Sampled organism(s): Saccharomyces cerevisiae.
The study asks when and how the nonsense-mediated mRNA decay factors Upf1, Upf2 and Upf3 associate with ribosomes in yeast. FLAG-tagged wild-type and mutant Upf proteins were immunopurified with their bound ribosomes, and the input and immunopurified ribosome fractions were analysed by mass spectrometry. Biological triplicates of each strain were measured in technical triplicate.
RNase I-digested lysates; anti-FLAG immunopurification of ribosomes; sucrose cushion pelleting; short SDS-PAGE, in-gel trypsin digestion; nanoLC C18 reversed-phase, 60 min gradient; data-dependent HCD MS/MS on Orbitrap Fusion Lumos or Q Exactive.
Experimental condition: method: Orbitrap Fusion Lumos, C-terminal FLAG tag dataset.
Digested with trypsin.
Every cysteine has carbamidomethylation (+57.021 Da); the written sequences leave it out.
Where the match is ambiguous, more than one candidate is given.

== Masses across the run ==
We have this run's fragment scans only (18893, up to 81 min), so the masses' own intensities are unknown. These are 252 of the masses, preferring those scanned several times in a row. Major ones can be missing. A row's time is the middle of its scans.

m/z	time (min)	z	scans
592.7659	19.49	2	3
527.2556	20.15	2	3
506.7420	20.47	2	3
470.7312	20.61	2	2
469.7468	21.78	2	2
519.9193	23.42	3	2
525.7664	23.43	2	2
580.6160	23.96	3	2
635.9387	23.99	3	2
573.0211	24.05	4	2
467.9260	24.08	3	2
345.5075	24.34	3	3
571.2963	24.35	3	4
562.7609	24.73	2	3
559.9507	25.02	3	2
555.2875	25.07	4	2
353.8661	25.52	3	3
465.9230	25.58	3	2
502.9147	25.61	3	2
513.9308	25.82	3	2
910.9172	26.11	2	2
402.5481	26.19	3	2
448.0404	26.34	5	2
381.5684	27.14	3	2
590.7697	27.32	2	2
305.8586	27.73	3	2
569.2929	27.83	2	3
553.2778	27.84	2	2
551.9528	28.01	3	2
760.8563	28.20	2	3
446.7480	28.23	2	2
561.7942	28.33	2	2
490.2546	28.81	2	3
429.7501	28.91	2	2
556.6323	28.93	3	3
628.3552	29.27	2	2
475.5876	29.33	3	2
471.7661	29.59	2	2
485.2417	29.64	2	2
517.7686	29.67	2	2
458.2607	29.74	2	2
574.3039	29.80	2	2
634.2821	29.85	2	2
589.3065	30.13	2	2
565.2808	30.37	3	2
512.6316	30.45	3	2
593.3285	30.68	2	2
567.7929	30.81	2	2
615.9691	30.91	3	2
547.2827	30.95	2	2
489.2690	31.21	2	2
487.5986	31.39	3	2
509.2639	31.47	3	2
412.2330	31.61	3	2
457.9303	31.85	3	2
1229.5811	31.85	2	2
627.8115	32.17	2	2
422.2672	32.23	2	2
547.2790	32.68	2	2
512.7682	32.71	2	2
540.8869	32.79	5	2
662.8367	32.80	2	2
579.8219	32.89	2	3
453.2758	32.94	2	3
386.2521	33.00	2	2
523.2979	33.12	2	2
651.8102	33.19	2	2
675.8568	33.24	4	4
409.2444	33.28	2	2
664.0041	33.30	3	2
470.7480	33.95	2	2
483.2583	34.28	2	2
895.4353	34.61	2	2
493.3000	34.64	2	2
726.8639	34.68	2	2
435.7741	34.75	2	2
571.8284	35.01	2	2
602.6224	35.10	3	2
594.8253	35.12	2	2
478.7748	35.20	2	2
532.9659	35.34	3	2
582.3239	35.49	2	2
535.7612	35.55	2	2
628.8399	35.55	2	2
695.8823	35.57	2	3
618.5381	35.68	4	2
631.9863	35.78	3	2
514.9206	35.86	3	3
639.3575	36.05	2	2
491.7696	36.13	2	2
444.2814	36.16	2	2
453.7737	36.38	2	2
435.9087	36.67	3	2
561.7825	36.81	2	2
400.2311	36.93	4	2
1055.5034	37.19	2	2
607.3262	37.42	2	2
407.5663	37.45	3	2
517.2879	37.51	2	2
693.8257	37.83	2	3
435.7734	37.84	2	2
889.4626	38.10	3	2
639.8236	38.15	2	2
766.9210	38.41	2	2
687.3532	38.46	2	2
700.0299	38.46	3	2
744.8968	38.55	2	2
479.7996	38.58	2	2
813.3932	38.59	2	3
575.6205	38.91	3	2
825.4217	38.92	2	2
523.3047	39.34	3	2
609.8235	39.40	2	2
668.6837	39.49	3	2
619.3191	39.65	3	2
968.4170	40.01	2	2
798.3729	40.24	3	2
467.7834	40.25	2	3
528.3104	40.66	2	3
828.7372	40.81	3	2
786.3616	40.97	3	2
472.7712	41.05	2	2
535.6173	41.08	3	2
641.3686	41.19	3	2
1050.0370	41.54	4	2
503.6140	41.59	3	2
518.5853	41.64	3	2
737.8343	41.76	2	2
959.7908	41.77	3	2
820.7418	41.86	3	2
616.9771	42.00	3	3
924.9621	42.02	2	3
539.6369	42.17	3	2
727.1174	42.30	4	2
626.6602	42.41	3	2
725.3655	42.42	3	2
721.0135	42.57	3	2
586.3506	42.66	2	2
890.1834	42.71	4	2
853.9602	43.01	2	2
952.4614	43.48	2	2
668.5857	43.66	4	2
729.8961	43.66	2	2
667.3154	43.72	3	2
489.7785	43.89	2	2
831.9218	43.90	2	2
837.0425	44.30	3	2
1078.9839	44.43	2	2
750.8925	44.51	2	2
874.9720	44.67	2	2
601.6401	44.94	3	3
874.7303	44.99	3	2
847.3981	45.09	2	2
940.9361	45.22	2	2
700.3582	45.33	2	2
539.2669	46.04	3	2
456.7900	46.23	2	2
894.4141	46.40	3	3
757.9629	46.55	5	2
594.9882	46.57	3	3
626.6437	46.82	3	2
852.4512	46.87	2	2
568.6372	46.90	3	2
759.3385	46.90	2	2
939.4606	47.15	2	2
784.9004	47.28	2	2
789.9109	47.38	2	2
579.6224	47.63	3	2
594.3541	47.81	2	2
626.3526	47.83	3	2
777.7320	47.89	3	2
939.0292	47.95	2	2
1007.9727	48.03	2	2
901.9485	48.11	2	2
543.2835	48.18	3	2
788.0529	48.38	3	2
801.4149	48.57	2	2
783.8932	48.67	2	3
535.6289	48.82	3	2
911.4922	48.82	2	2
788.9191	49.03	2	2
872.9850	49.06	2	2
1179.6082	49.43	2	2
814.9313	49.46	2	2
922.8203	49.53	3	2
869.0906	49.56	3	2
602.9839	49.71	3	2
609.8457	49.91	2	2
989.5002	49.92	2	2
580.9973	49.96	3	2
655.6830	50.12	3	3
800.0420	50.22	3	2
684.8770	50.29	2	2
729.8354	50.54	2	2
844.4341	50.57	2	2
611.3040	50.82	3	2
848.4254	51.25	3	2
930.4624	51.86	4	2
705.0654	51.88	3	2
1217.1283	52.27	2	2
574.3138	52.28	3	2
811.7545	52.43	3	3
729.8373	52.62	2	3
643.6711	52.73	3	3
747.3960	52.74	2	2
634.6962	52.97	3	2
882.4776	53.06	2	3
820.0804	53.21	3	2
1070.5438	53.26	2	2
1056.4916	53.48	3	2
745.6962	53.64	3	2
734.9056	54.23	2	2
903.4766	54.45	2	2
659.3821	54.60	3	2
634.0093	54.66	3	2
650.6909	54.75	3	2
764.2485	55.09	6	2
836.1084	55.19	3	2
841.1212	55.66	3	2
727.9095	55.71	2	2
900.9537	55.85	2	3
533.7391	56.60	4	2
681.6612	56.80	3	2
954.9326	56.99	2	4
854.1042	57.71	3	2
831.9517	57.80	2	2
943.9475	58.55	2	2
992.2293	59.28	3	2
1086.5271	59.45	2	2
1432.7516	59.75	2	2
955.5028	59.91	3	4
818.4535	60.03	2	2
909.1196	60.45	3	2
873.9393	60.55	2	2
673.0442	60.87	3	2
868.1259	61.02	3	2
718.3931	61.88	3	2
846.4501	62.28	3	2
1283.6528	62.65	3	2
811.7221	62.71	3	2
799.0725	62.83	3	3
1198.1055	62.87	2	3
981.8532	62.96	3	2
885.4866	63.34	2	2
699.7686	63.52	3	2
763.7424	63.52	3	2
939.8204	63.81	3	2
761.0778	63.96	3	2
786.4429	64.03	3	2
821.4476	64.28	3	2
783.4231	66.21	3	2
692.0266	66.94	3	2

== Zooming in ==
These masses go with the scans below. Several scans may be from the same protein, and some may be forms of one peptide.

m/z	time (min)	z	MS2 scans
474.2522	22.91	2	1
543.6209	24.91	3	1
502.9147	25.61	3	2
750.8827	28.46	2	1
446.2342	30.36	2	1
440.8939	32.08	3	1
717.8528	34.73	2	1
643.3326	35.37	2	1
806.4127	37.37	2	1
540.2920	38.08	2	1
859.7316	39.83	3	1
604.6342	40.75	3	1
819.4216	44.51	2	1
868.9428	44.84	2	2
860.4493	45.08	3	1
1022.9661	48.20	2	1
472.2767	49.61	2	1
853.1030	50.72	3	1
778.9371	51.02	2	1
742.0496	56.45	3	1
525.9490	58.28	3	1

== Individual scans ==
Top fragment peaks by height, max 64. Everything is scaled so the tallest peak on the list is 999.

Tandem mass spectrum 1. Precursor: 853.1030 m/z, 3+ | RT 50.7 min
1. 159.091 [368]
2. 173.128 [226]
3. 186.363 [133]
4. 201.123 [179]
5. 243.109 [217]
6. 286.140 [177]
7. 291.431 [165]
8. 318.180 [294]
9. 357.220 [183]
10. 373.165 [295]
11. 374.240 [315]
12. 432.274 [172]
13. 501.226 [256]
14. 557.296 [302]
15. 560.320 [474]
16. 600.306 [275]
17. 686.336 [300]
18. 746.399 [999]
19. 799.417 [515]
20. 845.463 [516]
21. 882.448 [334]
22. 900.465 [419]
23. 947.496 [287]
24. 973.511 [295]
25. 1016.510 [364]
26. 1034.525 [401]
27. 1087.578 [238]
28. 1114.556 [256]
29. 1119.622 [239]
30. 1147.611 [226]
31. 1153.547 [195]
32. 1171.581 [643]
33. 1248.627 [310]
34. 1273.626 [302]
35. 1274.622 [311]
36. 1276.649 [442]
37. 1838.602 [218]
Peptide matches:
* KAELDEITVDGLDANQVWWQVK (confident, 99%)
Source protein: U3 small nucleolar RNA-associated protein MPP10 (MPP10, P47083)
What each peak is: 374.240 y3, 560.320 y4, 746.399 y5, 845.463 y6, 973.511 y7, 1087.578 y8, 1273.626 y10, 557.296 b5, 686.336 b6, 799.417 b7, 900.465 b8, 1114.556 b10, 1171.581 b11, 357.220 y3-NH3, 882.448 b8-H2O, 173.128 internal TV-CO, 201.123 internal TV, 243.109 internal NQ, 286.140 internal DGL, 373.165 internal WW, 501.226 internal WWQ, 159.091 immonium W, 1274.622 y10+i

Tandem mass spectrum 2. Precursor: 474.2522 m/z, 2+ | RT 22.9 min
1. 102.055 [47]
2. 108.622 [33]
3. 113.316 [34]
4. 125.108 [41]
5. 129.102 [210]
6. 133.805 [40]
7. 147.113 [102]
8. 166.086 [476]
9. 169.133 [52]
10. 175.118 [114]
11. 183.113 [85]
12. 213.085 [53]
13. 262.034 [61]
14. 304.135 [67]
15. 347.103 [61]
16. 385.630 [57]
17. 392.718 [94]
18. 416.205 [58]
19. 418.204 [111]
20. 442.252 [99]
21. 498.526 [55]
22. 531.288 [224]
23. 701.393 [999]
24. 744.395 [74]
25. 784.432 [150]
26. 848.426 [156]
Peptide matches:
* VM[+15.9949]GLINER (confident, 99%)
Source protein: U3 small nucleolar RNA-associated protein 6 (UTP6, Q02354)
What each peak is: 175.118 y1, 418.204 y3, 531.288 y4, 701.393 y6, 848.426 y7, 304.135 b3, 784.432 y7-CH4SO, 416.205 y7-NH3^2, 183.113 b2-CH4SO, 442.252 precursor-CH4SO^2, 102.055 immonium E

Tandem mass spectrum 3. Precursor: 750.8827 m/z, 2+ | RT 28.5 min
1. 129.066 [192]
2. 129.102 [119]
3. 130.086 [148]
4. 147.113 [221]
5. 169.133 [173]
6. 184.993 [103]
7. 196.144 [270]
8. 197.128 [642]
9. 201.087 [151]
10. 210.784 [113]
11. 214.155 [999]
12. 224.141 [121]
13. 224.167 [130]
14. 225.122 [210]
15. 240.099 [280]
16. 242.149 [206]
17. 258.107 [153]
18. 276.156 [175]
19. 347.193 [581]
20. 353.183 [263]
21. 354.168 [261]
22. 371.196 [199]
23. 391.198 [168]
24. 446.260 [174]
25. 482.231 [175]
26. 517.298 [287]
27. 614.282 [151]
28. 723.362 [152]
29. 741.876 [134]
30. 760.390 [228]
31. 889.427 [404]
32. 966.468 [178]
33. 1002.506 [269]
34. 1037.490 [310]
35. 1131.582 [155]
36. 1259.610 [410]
Peptide matches:
* QIEQLENEAVAEK (confident, 99%)
Source protein: U3 small nucleolar RNA-associated protein MPP10 (MPP10, P47083)
What each peak is: 147.113 y1, 276.156 y2, 347.193 y3, 446.260 y4, 517.298 y5, 760.390 y7, 889.427 y8, 1002.506 y9, 1259.610 y11, 242.149 b2, 371.196 b3, 129.102 y1-H2O, 130.086 y1-NH3, 224.141 b2-H2O, 225.122 b2-NH3, 353.183 b3-H2O, 354.168 b3-NH3, 482.231 b4-NH3, 723.362 b6-H2O, 1037.490 b9-H2O, 214.155 a2, 741.876 precursor-H2O^2, 201.087 internal EA, 240.099 internal EQ-H2O, 258.107 internal EQ

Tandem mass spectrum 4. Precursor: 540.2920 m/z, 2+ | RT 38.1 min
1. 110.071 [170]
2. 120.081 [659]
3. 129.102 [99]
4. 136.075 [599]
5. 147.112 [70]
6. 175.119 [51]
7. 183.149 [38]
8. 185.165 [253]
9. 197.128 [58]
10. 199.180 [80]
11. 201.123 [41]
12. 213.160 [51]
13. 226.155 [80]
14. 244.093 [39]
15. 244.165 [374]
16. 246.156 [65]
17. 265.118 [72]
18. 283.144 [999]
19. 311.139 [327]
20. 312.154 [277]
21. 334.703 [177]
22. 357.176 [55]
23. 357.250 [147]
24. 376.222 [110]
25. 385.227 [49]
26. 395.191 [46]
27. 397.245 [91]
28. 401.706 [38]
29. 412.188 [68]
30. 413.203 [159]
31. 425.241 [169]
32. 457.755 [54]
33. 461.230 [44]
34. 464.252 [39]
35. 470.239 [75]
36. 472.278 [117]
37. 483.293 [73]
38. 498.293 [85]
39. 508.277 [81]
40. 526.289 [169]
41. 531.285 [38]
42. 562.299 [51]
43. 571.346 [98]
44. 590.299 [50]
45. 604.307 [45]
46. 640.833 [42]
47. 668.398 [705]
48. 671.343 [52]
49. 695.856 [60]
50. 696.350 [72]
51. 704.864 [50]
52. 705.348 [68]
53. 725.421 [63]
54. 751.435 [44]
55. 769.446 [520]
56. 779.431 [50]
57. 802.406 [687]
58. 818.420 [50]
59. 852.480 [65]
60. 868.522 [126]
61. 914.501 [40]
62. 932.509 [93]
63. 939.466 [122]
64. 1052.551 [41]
Peptide matches:
* FYTPVDLPK (confident, 99%)
Source protein: AP-3 complex subunit sigma (APS3, P47064)
What each peak is: 147.112 y1, 244.165 y2, 357.250 y3, 472.278 y4, 571.346 y5, 668.398 y6, 334.703 y6^2, 769.446 y7, 385.227 y7^2, 932.509 y8, 311.139 b2, 412.188 b3, 129.102 y1-H2O, 226.155 y2-H2O, 751.435 y7-H2O, 376.222 y7-H2O^2, 914.501 y8-H2O, 457.755 y8-H2O^2, 590.299 b5-H2O, 283.144 a2, 531.285 precursor-H2O^2, 197.128 internal PV, 265.118 internal YT, 312.154 internal PVD, 413.203 internal TPVD, 425.241 internal PVDL, 120.081 immonium F, 136.075 immonium Y

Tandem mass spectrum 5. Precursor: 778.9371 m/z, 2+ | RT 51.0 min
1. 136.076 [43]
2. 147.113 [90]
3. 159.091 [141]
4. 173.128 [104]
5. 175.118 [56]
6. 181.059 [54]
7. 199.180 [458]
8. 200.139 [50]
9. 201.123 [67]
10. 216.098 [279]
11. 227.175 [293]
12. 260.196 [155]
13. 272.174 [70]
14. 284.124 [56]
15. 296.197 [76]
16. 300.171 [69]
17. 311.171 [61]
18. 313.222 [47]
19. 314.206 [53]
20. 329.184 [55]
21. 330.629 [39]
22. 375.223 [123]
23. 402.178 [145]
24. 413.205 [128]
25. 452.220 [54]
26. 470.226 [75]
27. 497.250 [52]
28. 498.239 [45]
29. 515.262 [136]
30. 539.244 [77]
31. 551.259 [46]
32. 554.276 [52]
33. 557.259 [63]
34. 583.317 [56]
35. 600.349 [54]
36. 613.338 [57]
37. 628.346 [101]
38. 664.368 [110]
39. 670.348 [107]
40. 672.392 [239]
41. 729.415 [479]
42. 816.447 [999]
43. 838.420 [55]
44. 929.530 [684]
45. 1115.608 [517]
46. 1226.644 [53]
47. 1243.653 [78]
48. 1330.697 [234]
Peptide matches:
* LLSQWLSGPSLDLK (confident, 99%)
Source protein: DNA mismatch repair protein MSH1, mitochondrial (MSH1, P25846)
What each peak is: 147.113 y1, 260.196 y2, 375.223 y3, 672.392 y6, 729.415 y7, 816.447 y8, 929.530 y9, 1115.608 y10, 1330.697 y12, 227.175 b2, 314.206 b3, 628.346 b5, 1226.644 y11-NH3, 613.338 y11-H2O^2, 296.197 b3-H2O, 199.180 a2, 600.349 a5, 173.128 internal LS-CO, 201.123 internal LS, 216.098 internal SQ, 272.174 internal WL-CO, 300.171 internal WL, 311.171 internal LSQ-H2O, 329.184 internal LSQ, 402.178 internal SQW, 413.205 internal PSLD, 515.262 internal LSQW, 159.091 immonium W

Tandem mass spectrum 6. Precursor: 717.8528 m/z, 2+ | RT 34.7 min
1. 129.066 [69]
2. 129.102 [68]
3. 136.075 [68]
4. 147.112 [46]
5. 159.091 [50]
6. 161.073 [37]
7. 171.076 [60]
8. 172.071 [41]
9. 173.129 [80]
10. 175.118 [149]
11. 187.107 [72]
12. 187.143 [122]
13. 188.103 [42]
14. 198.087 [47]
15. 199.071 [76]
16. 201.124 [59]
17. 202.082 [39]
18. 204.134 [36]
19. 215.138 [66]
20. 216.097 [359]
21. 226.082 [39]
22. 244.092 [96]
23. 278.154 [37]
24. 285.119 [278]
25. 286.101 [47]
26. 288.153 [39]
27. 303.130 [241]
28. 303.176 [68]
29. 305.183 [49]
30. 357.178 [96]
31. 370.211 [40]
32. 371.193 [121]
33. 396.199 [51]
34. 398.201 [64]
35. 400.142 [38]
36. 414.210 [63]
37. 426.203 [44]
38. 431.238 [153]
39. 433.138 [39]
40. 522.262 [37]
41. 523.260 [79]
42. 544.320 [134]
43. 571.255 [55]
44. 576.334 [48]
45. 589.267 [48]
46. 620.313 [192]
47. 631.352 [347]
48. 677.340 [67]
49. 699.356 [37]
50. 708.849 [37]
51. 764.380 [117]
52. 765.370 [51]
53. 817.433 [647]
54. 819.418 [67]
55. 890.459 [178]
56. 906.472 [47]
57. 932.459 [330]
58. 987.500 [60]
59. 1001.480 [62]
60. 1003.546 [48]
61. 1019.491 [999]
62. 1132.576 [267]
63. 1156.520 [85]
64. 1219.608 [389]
Peptide matches:
* TNSLSDWSIQQR (confident, 99%)
Source protein: U3 small nucleolar RNA-associated protein 6 (UTP6, Q02354)
What each peak is: 175.118 y1, 303.176 y2, 431.238 y3, 544.320 y4, 631.352 y5, 817.433 y6, 932.459 y7, 1019.491 y8, 1132.576 y9, 1219.608 y10, 216.097 b2, 303.130 b3, 414.210 y3-NH3, 1001.480 y8-H2O, 198.087 b2-H2O, 199.071 b2-NH3, 285.119 b3-H2O, 286.101 b3-NH3, 398.201 b4-H2O, 188.103 a2, 708.849 precursor-H2O^2, 173.129 internal SL-CO, 201.124 internal SL, 202.082 internal NS, 288.153 internal SLS, 370.211 internal IQQ, 159.091 immonium W

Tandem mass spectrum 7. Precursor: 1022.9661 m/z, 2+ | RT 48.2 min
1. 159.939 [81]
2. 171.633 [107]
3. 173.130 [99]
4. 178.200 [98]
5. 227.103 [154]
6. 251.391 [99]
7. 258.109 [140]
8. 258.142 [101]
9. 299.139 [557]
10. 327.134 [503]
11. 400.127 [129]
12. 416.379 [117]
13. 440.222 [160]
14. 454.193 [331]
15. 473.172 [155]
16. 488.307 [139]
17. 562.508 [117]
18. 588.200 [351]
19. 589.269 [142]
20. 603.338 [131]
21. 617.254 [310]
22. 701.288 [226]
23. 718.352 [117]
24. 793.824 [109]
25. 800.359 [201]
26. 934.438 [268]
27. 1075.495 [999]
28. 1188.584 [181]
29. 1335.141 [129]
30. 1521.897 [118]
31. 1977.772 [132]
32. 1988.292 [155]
Peptide matches:
* YYLEQCIPEMDDLVEK (probable, 90%)
Source protein: U3 small nucleolar RNA-associated protein 6 (UTP6, Q02354)
What each peak is: 488.307 y4, 603.338 y5, 718.352 y6, 1075.495 y9, 1188.584 y10, 327.134 b2, 440.222 b3, 258.142 y2-H2O, 299.139 a2, 227.103 internal PE, 258.109 internal EQ, 473.172 internal PEMD, 588.200 internal PEMDD

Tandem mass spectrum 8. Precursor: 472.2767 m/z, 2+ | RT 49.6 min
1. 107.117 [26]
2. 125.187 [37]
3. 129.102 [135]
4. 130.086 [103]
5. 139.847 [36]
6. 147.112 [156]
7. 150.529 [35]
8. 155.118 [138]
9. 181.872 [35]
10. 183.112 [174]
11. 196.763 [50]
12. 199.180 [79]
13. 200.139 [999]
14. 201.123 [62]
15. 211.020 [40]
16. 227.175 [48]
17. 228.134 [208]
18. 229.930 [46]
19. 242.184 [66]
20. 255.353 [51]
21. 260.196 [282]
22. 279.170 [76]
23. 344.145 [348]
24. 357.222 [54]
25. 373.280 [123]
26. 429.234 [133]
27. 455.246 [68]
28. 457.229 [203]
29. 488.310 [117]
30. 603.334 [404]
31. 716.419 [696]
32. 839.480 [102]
Peptide matches:
* NLIDDILK (confident, 99%)
Source protein: DNA mismatch repair protein MSH1, mitochondrial (MSH1, P25846)
What each peak is: 147.112 y1, 260.196 y2, 373.280 y3, 488.310 y4, 603.334 y5, 716.419 y6, 228.134 b2, 129.102 y1-H2O, 130.086 y1-NH3, 242.184 y2-H2O, 200.139 a2, 199.180 internal LI-CO, 227.175 internal LI, 344.145 internal IDD, 457.229 internal LIDD

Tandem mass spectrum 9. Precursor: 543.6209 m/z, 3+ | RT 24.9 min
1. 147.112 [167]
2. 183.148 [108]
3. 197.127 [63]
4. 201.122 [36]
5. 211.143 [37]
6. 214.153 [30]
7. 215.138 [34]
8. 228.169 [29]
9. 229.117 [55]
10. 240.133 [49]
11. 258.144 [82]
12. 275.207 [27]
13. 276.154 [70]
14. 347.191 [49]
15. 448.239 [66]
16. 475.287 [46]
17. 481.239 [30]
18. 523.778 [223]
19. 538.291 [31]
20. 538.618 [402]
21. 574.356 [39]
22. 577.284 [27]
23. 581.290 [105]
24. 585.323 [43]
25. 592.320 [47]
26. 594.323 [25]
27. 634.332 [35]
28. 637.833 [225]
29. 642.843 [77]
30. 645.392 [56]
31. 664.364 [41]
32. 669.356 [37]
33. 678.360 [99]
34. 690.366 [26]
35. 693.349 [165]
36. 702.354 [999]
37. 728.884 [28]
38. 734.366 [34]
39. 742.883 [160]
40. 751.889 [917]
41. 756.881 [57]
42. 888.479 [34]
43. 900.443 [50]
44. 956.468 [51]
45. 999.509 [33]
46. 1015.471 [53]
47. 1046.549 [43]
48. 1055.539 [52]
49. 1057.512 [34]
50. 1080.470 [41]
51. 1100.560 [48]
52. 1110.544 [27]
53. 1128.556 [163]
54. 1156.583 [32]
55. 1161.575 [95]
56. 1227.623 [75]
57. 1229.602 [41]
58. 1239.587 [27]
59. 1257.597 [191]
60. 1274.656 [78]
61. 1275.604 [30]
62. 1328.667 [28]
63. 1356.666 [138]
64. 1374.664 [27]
Against scan 3, the neutral mass is about 128.09 Da heavier. The peaks in common include scan 3's y1. Moved by the same mass: that scan's y3 to 475.287 (y4 here), y4 to 574.356 (y5 here), y5 to 645.392 (y6 here), y7 to 888.479 (y8 here).
Peptide matches:
* QIEQLENEAVAEKK (probable, 90%)
Source protein: U3 small nucleolar RNA-associated protein MPP10 (MPP10, P47083)
What each peak is: 147.112 y1, 275.207 y2, 475.287 y4, 574.356 y5, 645.392 y6, 888.479 y8, 999.509 y9-H2O, 481.239 b4-H2O, 594.323 b5-H2O, 214.153 a2

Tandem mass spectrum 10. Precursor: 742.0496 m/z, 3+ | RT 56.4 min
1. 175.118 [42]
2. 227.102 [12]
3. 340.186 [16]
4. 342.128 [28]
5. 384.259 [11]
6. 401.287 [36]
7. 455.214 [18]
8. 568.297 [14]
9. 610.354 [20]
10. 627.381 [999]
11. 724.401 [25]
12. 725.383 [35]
Peptide matches:
* ETGLEEQPEVADISVLPEIR (possible, 60%)
Source protein: Telomere length regulator protein RIF1 (RIF1, P29539), if the peptide is right
What each peak is: 175.118 y1, 627.381 y5, 610.354 y5-NH3, 227.102 internal PE, 340.186 internal LPE

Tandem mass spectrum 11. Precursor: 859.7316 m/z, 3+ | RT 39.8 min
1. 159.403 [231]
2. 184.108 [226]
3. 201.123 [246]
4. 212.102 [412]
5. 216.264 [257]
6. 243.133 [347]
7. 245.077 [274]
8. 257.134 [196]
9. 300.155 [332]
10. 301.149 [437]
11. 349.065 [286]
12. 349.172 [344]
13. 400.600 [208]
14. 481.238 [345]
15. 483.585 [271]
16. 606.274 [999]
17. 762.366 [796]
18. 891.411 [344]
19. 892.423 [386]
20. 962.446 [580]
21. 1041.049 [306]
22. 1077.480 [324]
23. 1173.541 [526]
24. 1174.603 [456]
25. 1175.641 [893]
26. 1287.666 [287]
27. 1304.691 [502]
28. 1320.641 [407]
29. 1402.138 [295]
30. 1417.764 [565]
Peptide matches:
* VKLDLFADEEDEPNAEGVGEASDK (probable, 90%)
Source protein: U3 small nucleolar RNA-associated protein MPP10 (MPP10, P47083)
What each peak is: 349.172 y3, 606.274 y6, 762.366 y8, 891.411 y9, 962.446 y10, 1173.541 y12

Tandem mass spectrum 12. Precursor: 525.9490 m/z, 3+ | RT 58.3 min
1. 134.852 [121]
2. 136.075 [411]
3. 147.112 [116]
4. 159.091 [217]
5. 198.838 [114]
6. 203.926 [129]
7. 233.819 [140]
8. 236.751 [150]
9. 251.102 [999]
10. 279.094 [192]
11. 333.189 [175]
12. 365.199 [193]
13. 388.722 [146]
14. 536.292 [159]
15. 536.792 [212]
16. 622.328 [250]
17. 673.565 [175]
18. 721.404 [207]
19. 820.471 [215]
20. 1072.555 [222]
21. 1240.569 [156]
Peptide matches:
* DYLINHVLQFWK (confident, 99%)
Source protein: U3 small nucleolar RNA-associated protein 6 (UTP6, Q02354)
What each peak is: 147.112 y1, 333.189 y2, 721.404 y5, 820.471 y6, 536.292 y8^2, 279.094 b2, 622.328 b10^2, 251.102 a2, 136.075 immonium Y, 159.091 immonium W, 536.792 y8^2+i

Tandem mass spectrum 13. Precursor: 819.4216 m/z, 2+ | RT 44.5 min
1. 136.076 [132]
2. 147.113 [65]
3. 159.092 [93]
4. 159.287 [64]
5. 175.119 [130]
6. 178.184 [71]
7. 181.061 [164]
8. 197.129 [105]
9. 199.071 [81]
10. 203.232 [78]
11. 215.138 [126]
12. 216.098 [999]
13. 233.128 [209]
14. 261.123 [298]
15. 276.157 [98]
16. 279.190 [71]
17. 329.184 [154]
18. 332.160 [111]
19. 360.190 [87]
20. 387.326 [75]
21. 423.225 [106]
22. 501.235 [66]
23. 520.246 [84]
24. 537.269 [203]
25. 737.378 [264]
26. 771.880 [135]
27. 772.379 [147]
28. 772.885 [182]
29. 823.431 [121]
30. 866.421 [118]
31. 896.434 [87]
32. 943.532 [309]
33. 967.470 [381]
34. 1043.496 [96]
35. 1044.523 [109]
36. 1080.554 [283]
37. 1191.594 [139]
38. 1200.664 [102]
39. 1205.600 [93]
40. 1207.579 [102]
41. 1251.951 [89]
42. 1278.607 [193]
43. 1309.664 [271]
Peptide matches:
* SQITQLTESLNFEK (confident, 99%)
Source protein: DNA mismatch repair protein MSH1, mitochondrial (MSH1, P25846)
What each peak is: 147.113 y1, 276.157 y2, 423.225 y3, 537.269 y4, 737.378 y6, 866.421 y7, 967.470 y8, 1080.554 y9, 1309.664 y11, 216.098 b2, 329.184 b3, 520.246 y4-NH3, 1191.594 y10-NH3, 199.071 b2-NH3, 197.129 internal IT-H2O, 215.138 internal IT

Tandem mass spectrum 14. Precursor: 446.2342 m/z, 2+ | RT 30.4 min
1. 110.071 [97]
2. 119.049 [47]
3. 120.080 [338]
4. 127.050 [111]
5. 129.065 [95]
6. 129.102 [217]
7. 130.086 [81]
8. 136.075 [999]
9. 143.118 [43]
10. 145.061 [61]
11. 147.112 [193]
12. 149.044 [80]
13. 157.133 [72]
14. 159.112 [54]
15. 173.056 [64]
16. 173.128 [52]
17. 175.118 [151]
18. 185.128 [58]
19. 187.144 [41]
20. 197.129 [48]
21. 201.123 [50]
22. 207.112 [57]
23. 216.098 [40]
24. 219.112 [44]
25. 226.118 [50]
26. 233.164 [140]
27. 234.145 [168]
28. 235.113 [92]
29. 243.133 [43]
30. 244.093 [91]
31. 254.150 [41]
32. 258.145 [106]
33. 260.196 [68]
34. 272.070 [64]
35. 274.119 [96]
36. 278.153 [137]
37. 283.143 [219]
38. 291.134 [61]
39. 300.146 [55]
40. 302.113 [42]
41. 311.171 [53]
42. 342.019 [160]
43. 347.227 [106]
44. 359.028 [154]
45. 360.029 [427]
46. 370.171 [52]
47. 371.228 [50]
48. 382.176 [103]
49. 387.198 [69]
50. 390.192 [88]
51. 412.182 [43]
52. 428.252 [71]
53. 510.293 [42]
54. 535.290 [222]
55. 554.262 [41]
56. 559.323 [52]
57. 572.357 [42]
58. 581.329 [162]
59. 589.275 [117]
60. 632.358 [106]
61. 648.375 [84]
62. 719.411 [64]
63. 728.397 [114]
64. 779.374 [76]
Peptide matches:
* YFAYISK (confident, 99%)
Source protein: U3 small nucleolar RNA-associated protein 6 (UTP6, Q02354)
What each peak is: 147.112 y1, 234.145 y2, 347.227 y3, 510.293 y4, 581.329 y5, 728.397 y6, 382.176 b3, 129.102 y1-H2O, 130.086 y1-NH3, 283.143 a2, 120.080 immonium F, 136.075 immonium Y

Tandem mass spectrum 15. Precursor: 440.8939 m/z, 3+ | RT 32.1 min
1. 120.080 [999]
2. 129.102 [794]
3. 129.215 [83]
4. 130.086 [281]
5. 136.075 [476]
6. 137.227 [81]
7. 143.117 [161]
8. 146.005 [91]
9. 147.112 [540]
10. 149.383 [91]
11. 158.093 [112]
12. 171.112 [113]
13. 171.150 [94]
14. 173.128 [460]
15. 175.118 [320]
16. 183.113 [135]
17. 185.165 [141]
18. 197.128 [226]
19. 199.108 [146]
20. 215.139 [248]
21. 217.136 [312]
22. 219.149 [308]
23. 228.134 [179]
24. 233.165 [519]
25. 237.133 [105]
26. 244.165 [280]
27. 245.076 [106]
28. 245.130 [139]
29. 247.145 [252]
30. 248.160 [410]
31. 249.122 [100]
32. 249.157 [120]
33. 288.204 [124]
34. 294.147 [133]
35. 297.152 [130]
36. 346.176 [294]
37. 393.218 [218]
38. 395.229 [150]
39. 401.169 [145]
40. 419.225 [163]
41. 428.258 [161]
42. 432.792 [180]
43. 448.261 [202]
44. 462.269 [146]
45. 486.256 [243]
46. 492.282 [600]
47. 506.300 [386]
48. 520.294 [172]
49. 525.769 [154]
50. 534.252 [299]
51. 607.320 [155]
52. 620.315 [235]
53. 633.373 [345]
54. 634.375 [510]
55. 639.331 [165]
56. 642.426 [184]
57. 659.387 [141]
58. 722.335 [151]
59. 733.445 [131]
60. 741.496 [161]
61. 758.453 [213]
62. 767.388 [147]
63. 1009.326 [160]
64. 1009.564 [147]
Peptide matches:
* IKDEIDDPFTK (confident, 99%)
Source protein: SWI/SNF chromatin-remodeling complex subunit SWI1 (SWI1, P09547)
What each peak is: 147.112 y1, 248.160 y2, 395.229 y3, 492.282 y4, 722.335 y6, 486.256 b4, 129.102 y1-H2O, 130.086 y1-NH3, 346.176 internal PFT, 120.080 immonium F

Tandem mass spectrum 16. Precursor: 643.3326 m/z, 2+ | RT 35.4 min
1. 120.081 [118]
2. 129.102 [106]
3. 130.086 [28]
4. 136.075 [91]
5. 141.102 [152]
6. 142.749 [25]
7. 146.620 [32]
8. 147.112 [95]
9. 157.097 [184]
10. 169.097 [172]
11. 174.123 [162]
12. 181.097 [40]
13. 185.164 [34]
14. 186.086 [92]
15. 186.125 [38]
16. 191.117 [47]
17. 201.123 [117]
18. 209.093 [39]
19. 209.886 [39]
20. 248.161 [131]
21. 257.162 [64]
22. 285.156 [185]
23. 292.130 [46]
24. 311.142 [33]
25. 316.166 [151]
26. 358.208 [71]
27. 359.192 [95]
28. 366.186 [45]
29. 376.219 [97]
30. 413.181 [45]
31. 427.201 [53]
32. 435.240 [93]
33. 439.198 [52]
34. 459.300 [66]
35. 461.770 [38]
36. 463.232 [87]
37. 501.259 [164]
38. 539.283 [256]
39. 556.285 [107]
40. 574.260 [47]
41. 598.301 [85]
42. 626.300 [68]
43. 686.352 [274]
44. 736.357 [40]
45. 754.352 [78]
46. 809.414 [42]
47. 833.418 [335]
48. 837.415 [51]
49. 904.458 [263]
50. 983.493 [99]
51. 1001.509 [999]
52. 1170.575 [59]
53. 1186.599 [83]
Peptide matches:
* VGQPAFFYQTK (confident, 99%)
Source protein: Very-long-chain (3R)-3-hydroxyacyl-CoA dehydratase PHS1 (PHS1, P40857)
What each peak is: 147.112 y1, 248.161 y2, 376.219 y3, 539.283 y4, 686.352 y5, 833.418 y6, 904.458 y7, 1001.509 y8, 501.259 y8^2, 1186.599 y10, 157.097 b2, 285.156 b3, 130.086 y1-NH3, 358.208 y3-H2O, 359.192 y3-NH3, 983.493 y8-H2O, 556.285 y9-H2O^2, 435.240 b5-H2O, 129.102 a2, 257.162 a3, 141.102 internal PA-CO, 169.097 internal PA, 186.086 internal GQ, 292.130 internal YQ, 311.142 internal FY, 316.166 internal PAF, 439.198 internal FYQ, 463.232 internal PAFF, 626.300 internal PAFFY, 754.352 internal PAFFYQ, 120.081 immonium F, 136.075 immonium Y

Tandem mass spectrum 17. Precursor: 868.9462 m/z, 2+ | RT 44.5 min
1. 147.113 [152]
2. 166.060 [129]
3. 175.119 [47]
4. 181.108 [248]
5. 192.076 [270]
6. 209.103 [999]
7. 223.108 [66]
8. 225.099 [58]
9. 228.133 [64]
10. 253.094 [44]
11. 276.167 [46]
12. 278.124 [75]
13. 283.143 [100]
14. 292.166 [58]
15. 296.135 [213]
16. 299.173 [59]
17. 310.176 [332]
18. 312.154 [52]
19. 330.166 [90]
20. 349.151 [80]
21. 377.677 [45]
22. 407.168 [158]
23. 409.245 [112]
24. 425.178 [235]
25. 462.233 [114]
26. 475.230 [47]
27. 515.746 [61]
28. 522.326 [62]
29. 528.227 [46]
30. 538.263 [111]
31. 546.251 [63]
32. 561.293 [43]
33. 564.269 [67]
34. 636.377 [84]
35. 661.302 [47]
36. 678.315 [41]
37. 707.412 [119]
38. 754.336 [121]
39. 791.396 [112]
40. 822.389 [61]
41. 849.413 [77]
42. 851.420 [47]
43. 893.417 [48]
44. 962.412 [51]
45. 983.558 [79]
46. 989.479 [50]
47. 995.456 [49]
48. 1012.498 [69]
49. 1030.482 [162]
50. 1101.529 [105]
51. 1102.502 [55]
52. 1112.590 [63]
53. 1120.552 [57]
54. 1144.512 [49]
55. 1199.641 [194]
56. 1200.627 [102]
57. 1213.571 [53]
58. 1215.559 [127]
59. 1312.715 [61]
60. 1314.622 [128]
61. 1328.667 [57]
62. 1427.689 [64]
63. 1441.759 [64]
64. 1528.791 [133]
Peptide matches:
* AHSEISELYANLVYK (confident, 99%)
Source protein: U3 small nucleolar RNA-associated protein MPP10 (MPP10, P47083)
What each peak is: 147.113 y1, 310.176 y2, 409.245 y3, 522.326 y4, 636.377 y5, 707.412 y6, 983.558 y8, 1112.590 y9, 1199.641 y10, 1312.715 y11, 1441.759 y12, 1528.791 y13, 209.103 b2, 296.135 b3, 425.178 b4, 538.263 b5, 754.336 b7, 377.677 b7^2, 1030.482 b9, 515.746 b9^2, 1101.529 b10, 1215.559 b11, 1328.667 b12, 292.166 y2-H2O, 278.124 b3-H2O, 407.168 b4-H2O, 849.413 b8-H2O, 181.108 a2, 225.099 internal HS, 228.133 internal NL, 299.173 internal ANL, 312.154 internal SEI-H2O, 330.166 internal SEI, 349.151 internal YAN, 462.233 internal LYAN

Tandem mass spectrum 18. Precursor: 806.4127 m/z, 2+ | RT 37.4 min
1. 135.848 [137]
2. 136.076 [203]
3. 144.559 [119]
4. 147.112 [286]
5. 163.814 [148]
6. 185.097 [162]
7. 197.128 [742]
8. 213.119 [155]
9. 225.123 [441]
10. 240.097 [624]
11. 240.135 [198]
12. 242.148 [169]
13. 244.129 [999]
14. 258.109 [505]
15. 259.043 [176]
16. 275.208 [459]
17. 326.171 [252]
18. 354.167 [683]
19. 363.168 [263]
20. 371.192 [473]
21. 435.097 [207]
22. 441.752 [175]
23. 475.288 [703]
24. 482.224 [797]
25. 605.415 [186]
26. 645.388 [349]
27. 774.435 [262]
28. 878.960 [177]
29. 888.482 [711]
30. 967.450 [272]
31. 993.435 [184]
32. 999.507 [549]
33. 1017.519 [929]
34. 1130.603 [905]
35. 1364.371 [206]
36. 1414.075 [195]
Relative to scan 9, this peptide measures about 17.03 Da lighter. Shared peaks include scan 9's y1, y2, y4, y6 and y8.
Peptide matches:
* [-17.0265]-QIEQLENEAVAEKK (confident, 99%)
Source protein: U3 small nucleolar RNA-associated protein MPP10 (MPP10, P47083)
What each peak is: 147.112 y1, 275.208 y2, 475.288 y4, 645.388 y6, 774.435 y7, 888.482 y8, 1017.519 y9, 1130.603 y10, 225.123 b2, 354.167 b3, 482.224 b4, 999.507 y9-H2O, 197.128 a2, 326.171 a3, 240.097 internal EQ-H2O, 242.148 internal QL, 258.109 internal EQ, 371.192 internal IEQ

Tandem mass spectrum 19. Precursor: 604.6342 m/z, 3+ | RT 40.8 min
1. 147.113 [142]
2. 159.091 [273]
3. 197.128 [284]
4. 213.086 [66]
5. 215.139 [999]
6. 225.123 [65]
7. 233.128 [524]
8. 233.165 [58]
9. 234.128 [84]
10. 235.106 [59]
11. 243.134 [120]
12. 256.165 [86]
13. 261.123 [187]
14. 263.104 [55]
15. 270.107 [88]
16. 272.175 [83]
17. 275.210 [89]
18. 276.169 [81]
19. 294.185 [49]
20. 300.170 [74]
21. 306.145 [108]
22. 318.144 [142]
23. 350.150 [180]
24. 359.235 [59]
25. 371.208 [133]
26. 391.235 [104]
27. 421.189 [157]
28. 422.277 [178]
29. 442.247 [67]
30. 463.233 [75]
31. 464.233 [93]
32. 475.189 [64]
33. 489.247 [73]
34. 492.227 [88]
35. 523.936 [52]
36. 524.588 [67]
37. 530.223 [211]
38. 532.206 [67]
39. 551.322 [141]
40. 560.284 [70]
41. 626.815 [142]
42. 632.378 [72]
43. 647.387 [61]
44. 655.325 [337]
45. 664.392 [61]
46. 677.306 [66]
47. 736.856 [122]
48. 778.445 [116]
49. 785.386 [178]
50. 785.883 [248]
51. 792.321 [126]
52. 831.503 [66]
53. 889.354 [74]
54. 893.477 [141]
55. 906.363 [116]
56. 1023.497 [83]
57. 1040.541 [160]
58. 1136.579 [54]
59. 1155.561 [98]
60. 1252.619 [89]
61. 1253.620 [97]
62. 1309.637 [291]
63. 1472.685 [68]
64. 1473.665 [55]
Peptide matches:
* EIPYGPDFDNIEFKK (confident, 99%)
Source protein: Signal recognition particle subunit SEC65 (SEC65, P29478)
What each peak is: 147.113 y1, 275.210 y2, 422.277 y3, 551.322 y4, 664.392 y5, 778.445 y6, 893.477 y7, 1040.541 y8, 1155.561 y9, 1252.619 y10, 626.815 y10^2, 1309.637 y11, 655.325 y11^2, 1472.685 y12, 736.856 y12^2, 785.386 y13^2, 243.134 b2, 225.123 b2-H2O, 215.139 a2, 213.086 internal PD, 233.128 internal PY-CO, 235.106 internal DF-CO, 261.123 internal PY, 263.104 internal DF, 270.107 internal GPD, 276.169 internal FK, 318.144 internal PYG, 530.223 internal PYGPD, 785.883 y13^2+i, 1253.620 y10+i

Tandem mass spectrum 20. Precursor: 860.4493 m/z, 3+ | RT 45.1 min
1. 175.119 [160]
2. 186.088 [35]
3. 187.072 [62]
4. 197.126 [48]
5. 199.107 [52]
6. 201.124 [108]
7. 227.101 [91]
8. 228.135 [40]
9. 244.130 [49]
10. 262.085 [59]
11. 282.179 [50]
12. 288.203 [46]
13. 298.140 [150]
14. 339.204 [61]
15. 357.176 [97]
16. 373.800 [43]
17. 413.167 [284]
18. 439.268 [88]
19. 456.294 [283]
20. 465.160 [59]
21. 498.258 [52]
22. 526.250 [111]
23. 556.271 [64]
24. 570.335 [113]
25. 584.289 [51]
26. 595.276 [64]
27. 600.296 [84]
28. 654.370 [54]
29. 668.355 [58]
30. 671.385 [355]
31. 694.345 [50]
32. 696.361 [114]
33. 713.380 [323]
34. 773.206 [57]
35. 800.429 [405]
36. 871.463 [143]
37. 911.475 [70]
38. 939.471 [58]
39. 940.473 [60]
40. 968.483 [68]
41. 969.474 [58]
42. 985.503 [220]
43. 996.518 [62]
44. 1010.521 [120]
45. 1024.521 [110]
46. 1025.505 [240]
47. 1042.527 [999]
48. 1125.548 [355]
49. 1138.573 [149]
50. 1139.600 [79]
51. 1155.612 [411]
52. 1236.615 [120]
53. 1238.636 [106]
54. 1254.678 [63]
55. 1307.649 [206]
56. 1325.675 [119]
Peptide matches:
* DKLNELPEADISVLGNAETNPALR (confident, 99%)
Source protein: U3 small nucleolar RNA-associated protein 6 (UTP6, Q02354)
What each peak is: 175.119 y1, 288.203 y2, 456.294 y4, 570.335 y5, 671.385 y6, 800.429 y7, 871.463 y8, 985.503 y9, 1042.527 y10, 1155.612 y11, 1254.678 y12, 244.130 b2, 600.296 b5, 713.380 b6, 939.471 b8, 1010.521 b9, 1125.548 b10, 1238.636 b11, 1325.675 b12, 439.268 y4-NH3, 968.483 y9-NH3, 1024.521 y10-H2O, 1025.505 y10-NH3, 1138.573 y11-NH3, 227.101 b2-NH3, 339.204 b3-H2O, 696.361 b6-NH3, 1307.649 b12-H2O, 186.088 internal NA, 187.072 internal AD, 201.124 internal IS, 228.135 internal LN, 282.179 internal PAL, 298.140 internal PEA, 357.176 internal LNE, 413.167 internal PEAD, 526.250 internal PEADI, 940.473 b8+i

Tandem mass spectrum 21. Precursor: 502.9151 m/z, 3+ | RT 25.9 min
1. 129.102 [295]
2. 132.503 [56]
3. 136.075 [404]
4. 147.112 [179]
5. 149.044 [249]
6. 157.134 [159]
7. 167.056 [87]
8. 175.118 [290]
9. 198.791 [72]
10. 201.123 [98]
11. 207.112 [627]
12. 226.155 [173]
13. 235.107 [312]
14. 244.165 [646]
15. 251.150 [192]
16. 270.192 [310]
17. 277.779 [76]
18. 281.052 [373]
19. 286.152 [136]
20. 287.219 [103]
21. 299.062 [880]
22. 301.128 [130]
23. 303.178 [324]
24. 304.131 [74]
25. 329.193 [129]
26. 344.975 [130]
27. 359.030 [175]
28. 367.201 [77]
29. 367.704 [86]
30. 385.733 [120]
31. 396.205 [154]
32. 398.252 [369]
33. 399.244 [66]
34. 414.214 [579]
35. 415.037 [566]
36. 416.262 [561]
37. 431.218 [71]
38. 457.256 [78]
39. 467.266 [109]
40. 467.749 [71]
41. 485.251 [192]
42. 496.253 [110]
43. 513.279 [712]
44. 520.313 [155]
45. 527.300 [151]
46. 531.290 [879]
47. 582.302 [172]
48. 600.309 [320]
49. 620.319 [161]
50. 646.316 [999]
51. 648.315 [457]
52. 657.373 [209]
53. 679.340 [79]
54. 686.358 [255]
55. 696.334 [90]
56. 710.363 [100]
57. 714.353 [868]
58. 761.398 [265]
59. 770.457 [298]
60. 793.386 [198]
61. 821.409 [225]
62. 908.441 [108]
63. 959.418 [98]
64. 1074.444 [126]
Peptide matches:
* RIQDSNFDDLQR (confident, 99%)
Source protein: U3 small nucleolar RNA-associated protein MPP10 (MPP10, P47083)
What each peak is: 175.118 y1, 303.178 y2, 416.262 y3, 531.290 y4, 646.316 y5, 793.386 y6, 270.192 b2, 398.252 b3, 513.279 b4, 600.309 b5, 714.353 b6, 431.218 b7^2, 286.152 y2-NH3, 496.253 b4-NH3, 582.302 b5-H2O, 959.418 b8-NH3, 1074.444 b9-NH3, 686.358 a6

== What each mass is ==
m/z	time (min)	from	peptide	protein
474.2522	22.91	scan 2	VM[+15.9949]GLINER	UTP6
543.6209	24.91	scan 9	QIEQLENEAVAEKK	MPP10
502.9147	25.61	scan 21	RIQDSNFDDLQR	MPP10
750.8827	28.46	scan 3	QIEQLENEAVAEK	MPP10
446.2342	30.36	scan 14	YFAYISK	UTP6
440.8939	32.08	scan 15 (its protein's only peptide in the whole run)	IKDEIDDPFTK	SWI1 (rests on one peptide)
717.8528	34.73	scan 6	TNSLSDWSIQQR	UTP6
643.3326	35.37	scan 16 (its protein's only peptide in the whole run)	VGQPAFFYQTK	PHS1 (rests on one peptide)
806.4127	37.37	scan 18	[-17.0265]-QIEQLENEAVAEKK	MPP10
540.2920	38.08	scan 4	FYTPVDLPK	APS3
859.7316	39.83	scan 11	VKLDLFADEEDEPNAEGVGEASDK	MPP10
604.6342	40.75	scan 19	EIPYGPDFDNIEFKK	SEC65
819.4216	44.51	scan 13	SQITQLTESLNFEK	MSH1
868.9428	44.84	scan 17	AHSEISELYANLVYK	MPP10
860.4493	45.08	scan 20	DKLNELPEADISVLGNAETNPALR	UTP6
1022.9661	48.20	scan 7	YYLEQCIPEMDDLVEK	UTP6
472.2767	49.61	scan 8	NLIDDILK	MSH1
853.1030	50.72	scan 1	KAELDEITVDGLDANQVWWQVK	MPP10
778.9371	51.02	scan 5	LLSQWLSGPSLDLK	MSH1
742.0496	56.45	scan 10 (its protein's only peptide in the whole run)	ETGLEEQPEVADISVLPEIR (uncertain)	RIF1, if the peptide is right (rests on one peptide)
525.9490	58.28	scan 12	DYLINHVLQFWK	UTP6

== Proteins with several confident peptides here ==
- Scans 1, 3, 9, 11, 17, 18 and 21: 6 peptides of U3 small nucleolar RNA-associated protein MPP10 (MPP10, P47083). These scans cover residues 46-67, 272-295, 310-323, 372-383 and 433-447 of its 593 residues.
- Scans 2, 6, 7, 12, 14 and 20: 6 peptides of U3 small nucleolar RNA-associated protein 6 (UTP6, Q02354). These scans cover residues 6-21, 80-91, 202-209, 243-266, 332-343 and 391-397 of its 440 residues.
- Scans 5, 8 and 13: 3 peptides of DNA mismatch repair protein MSH1, mitochondrial (MSH1, P25846). These scans cover residues 403-416 and 495-516 of its 959 residues.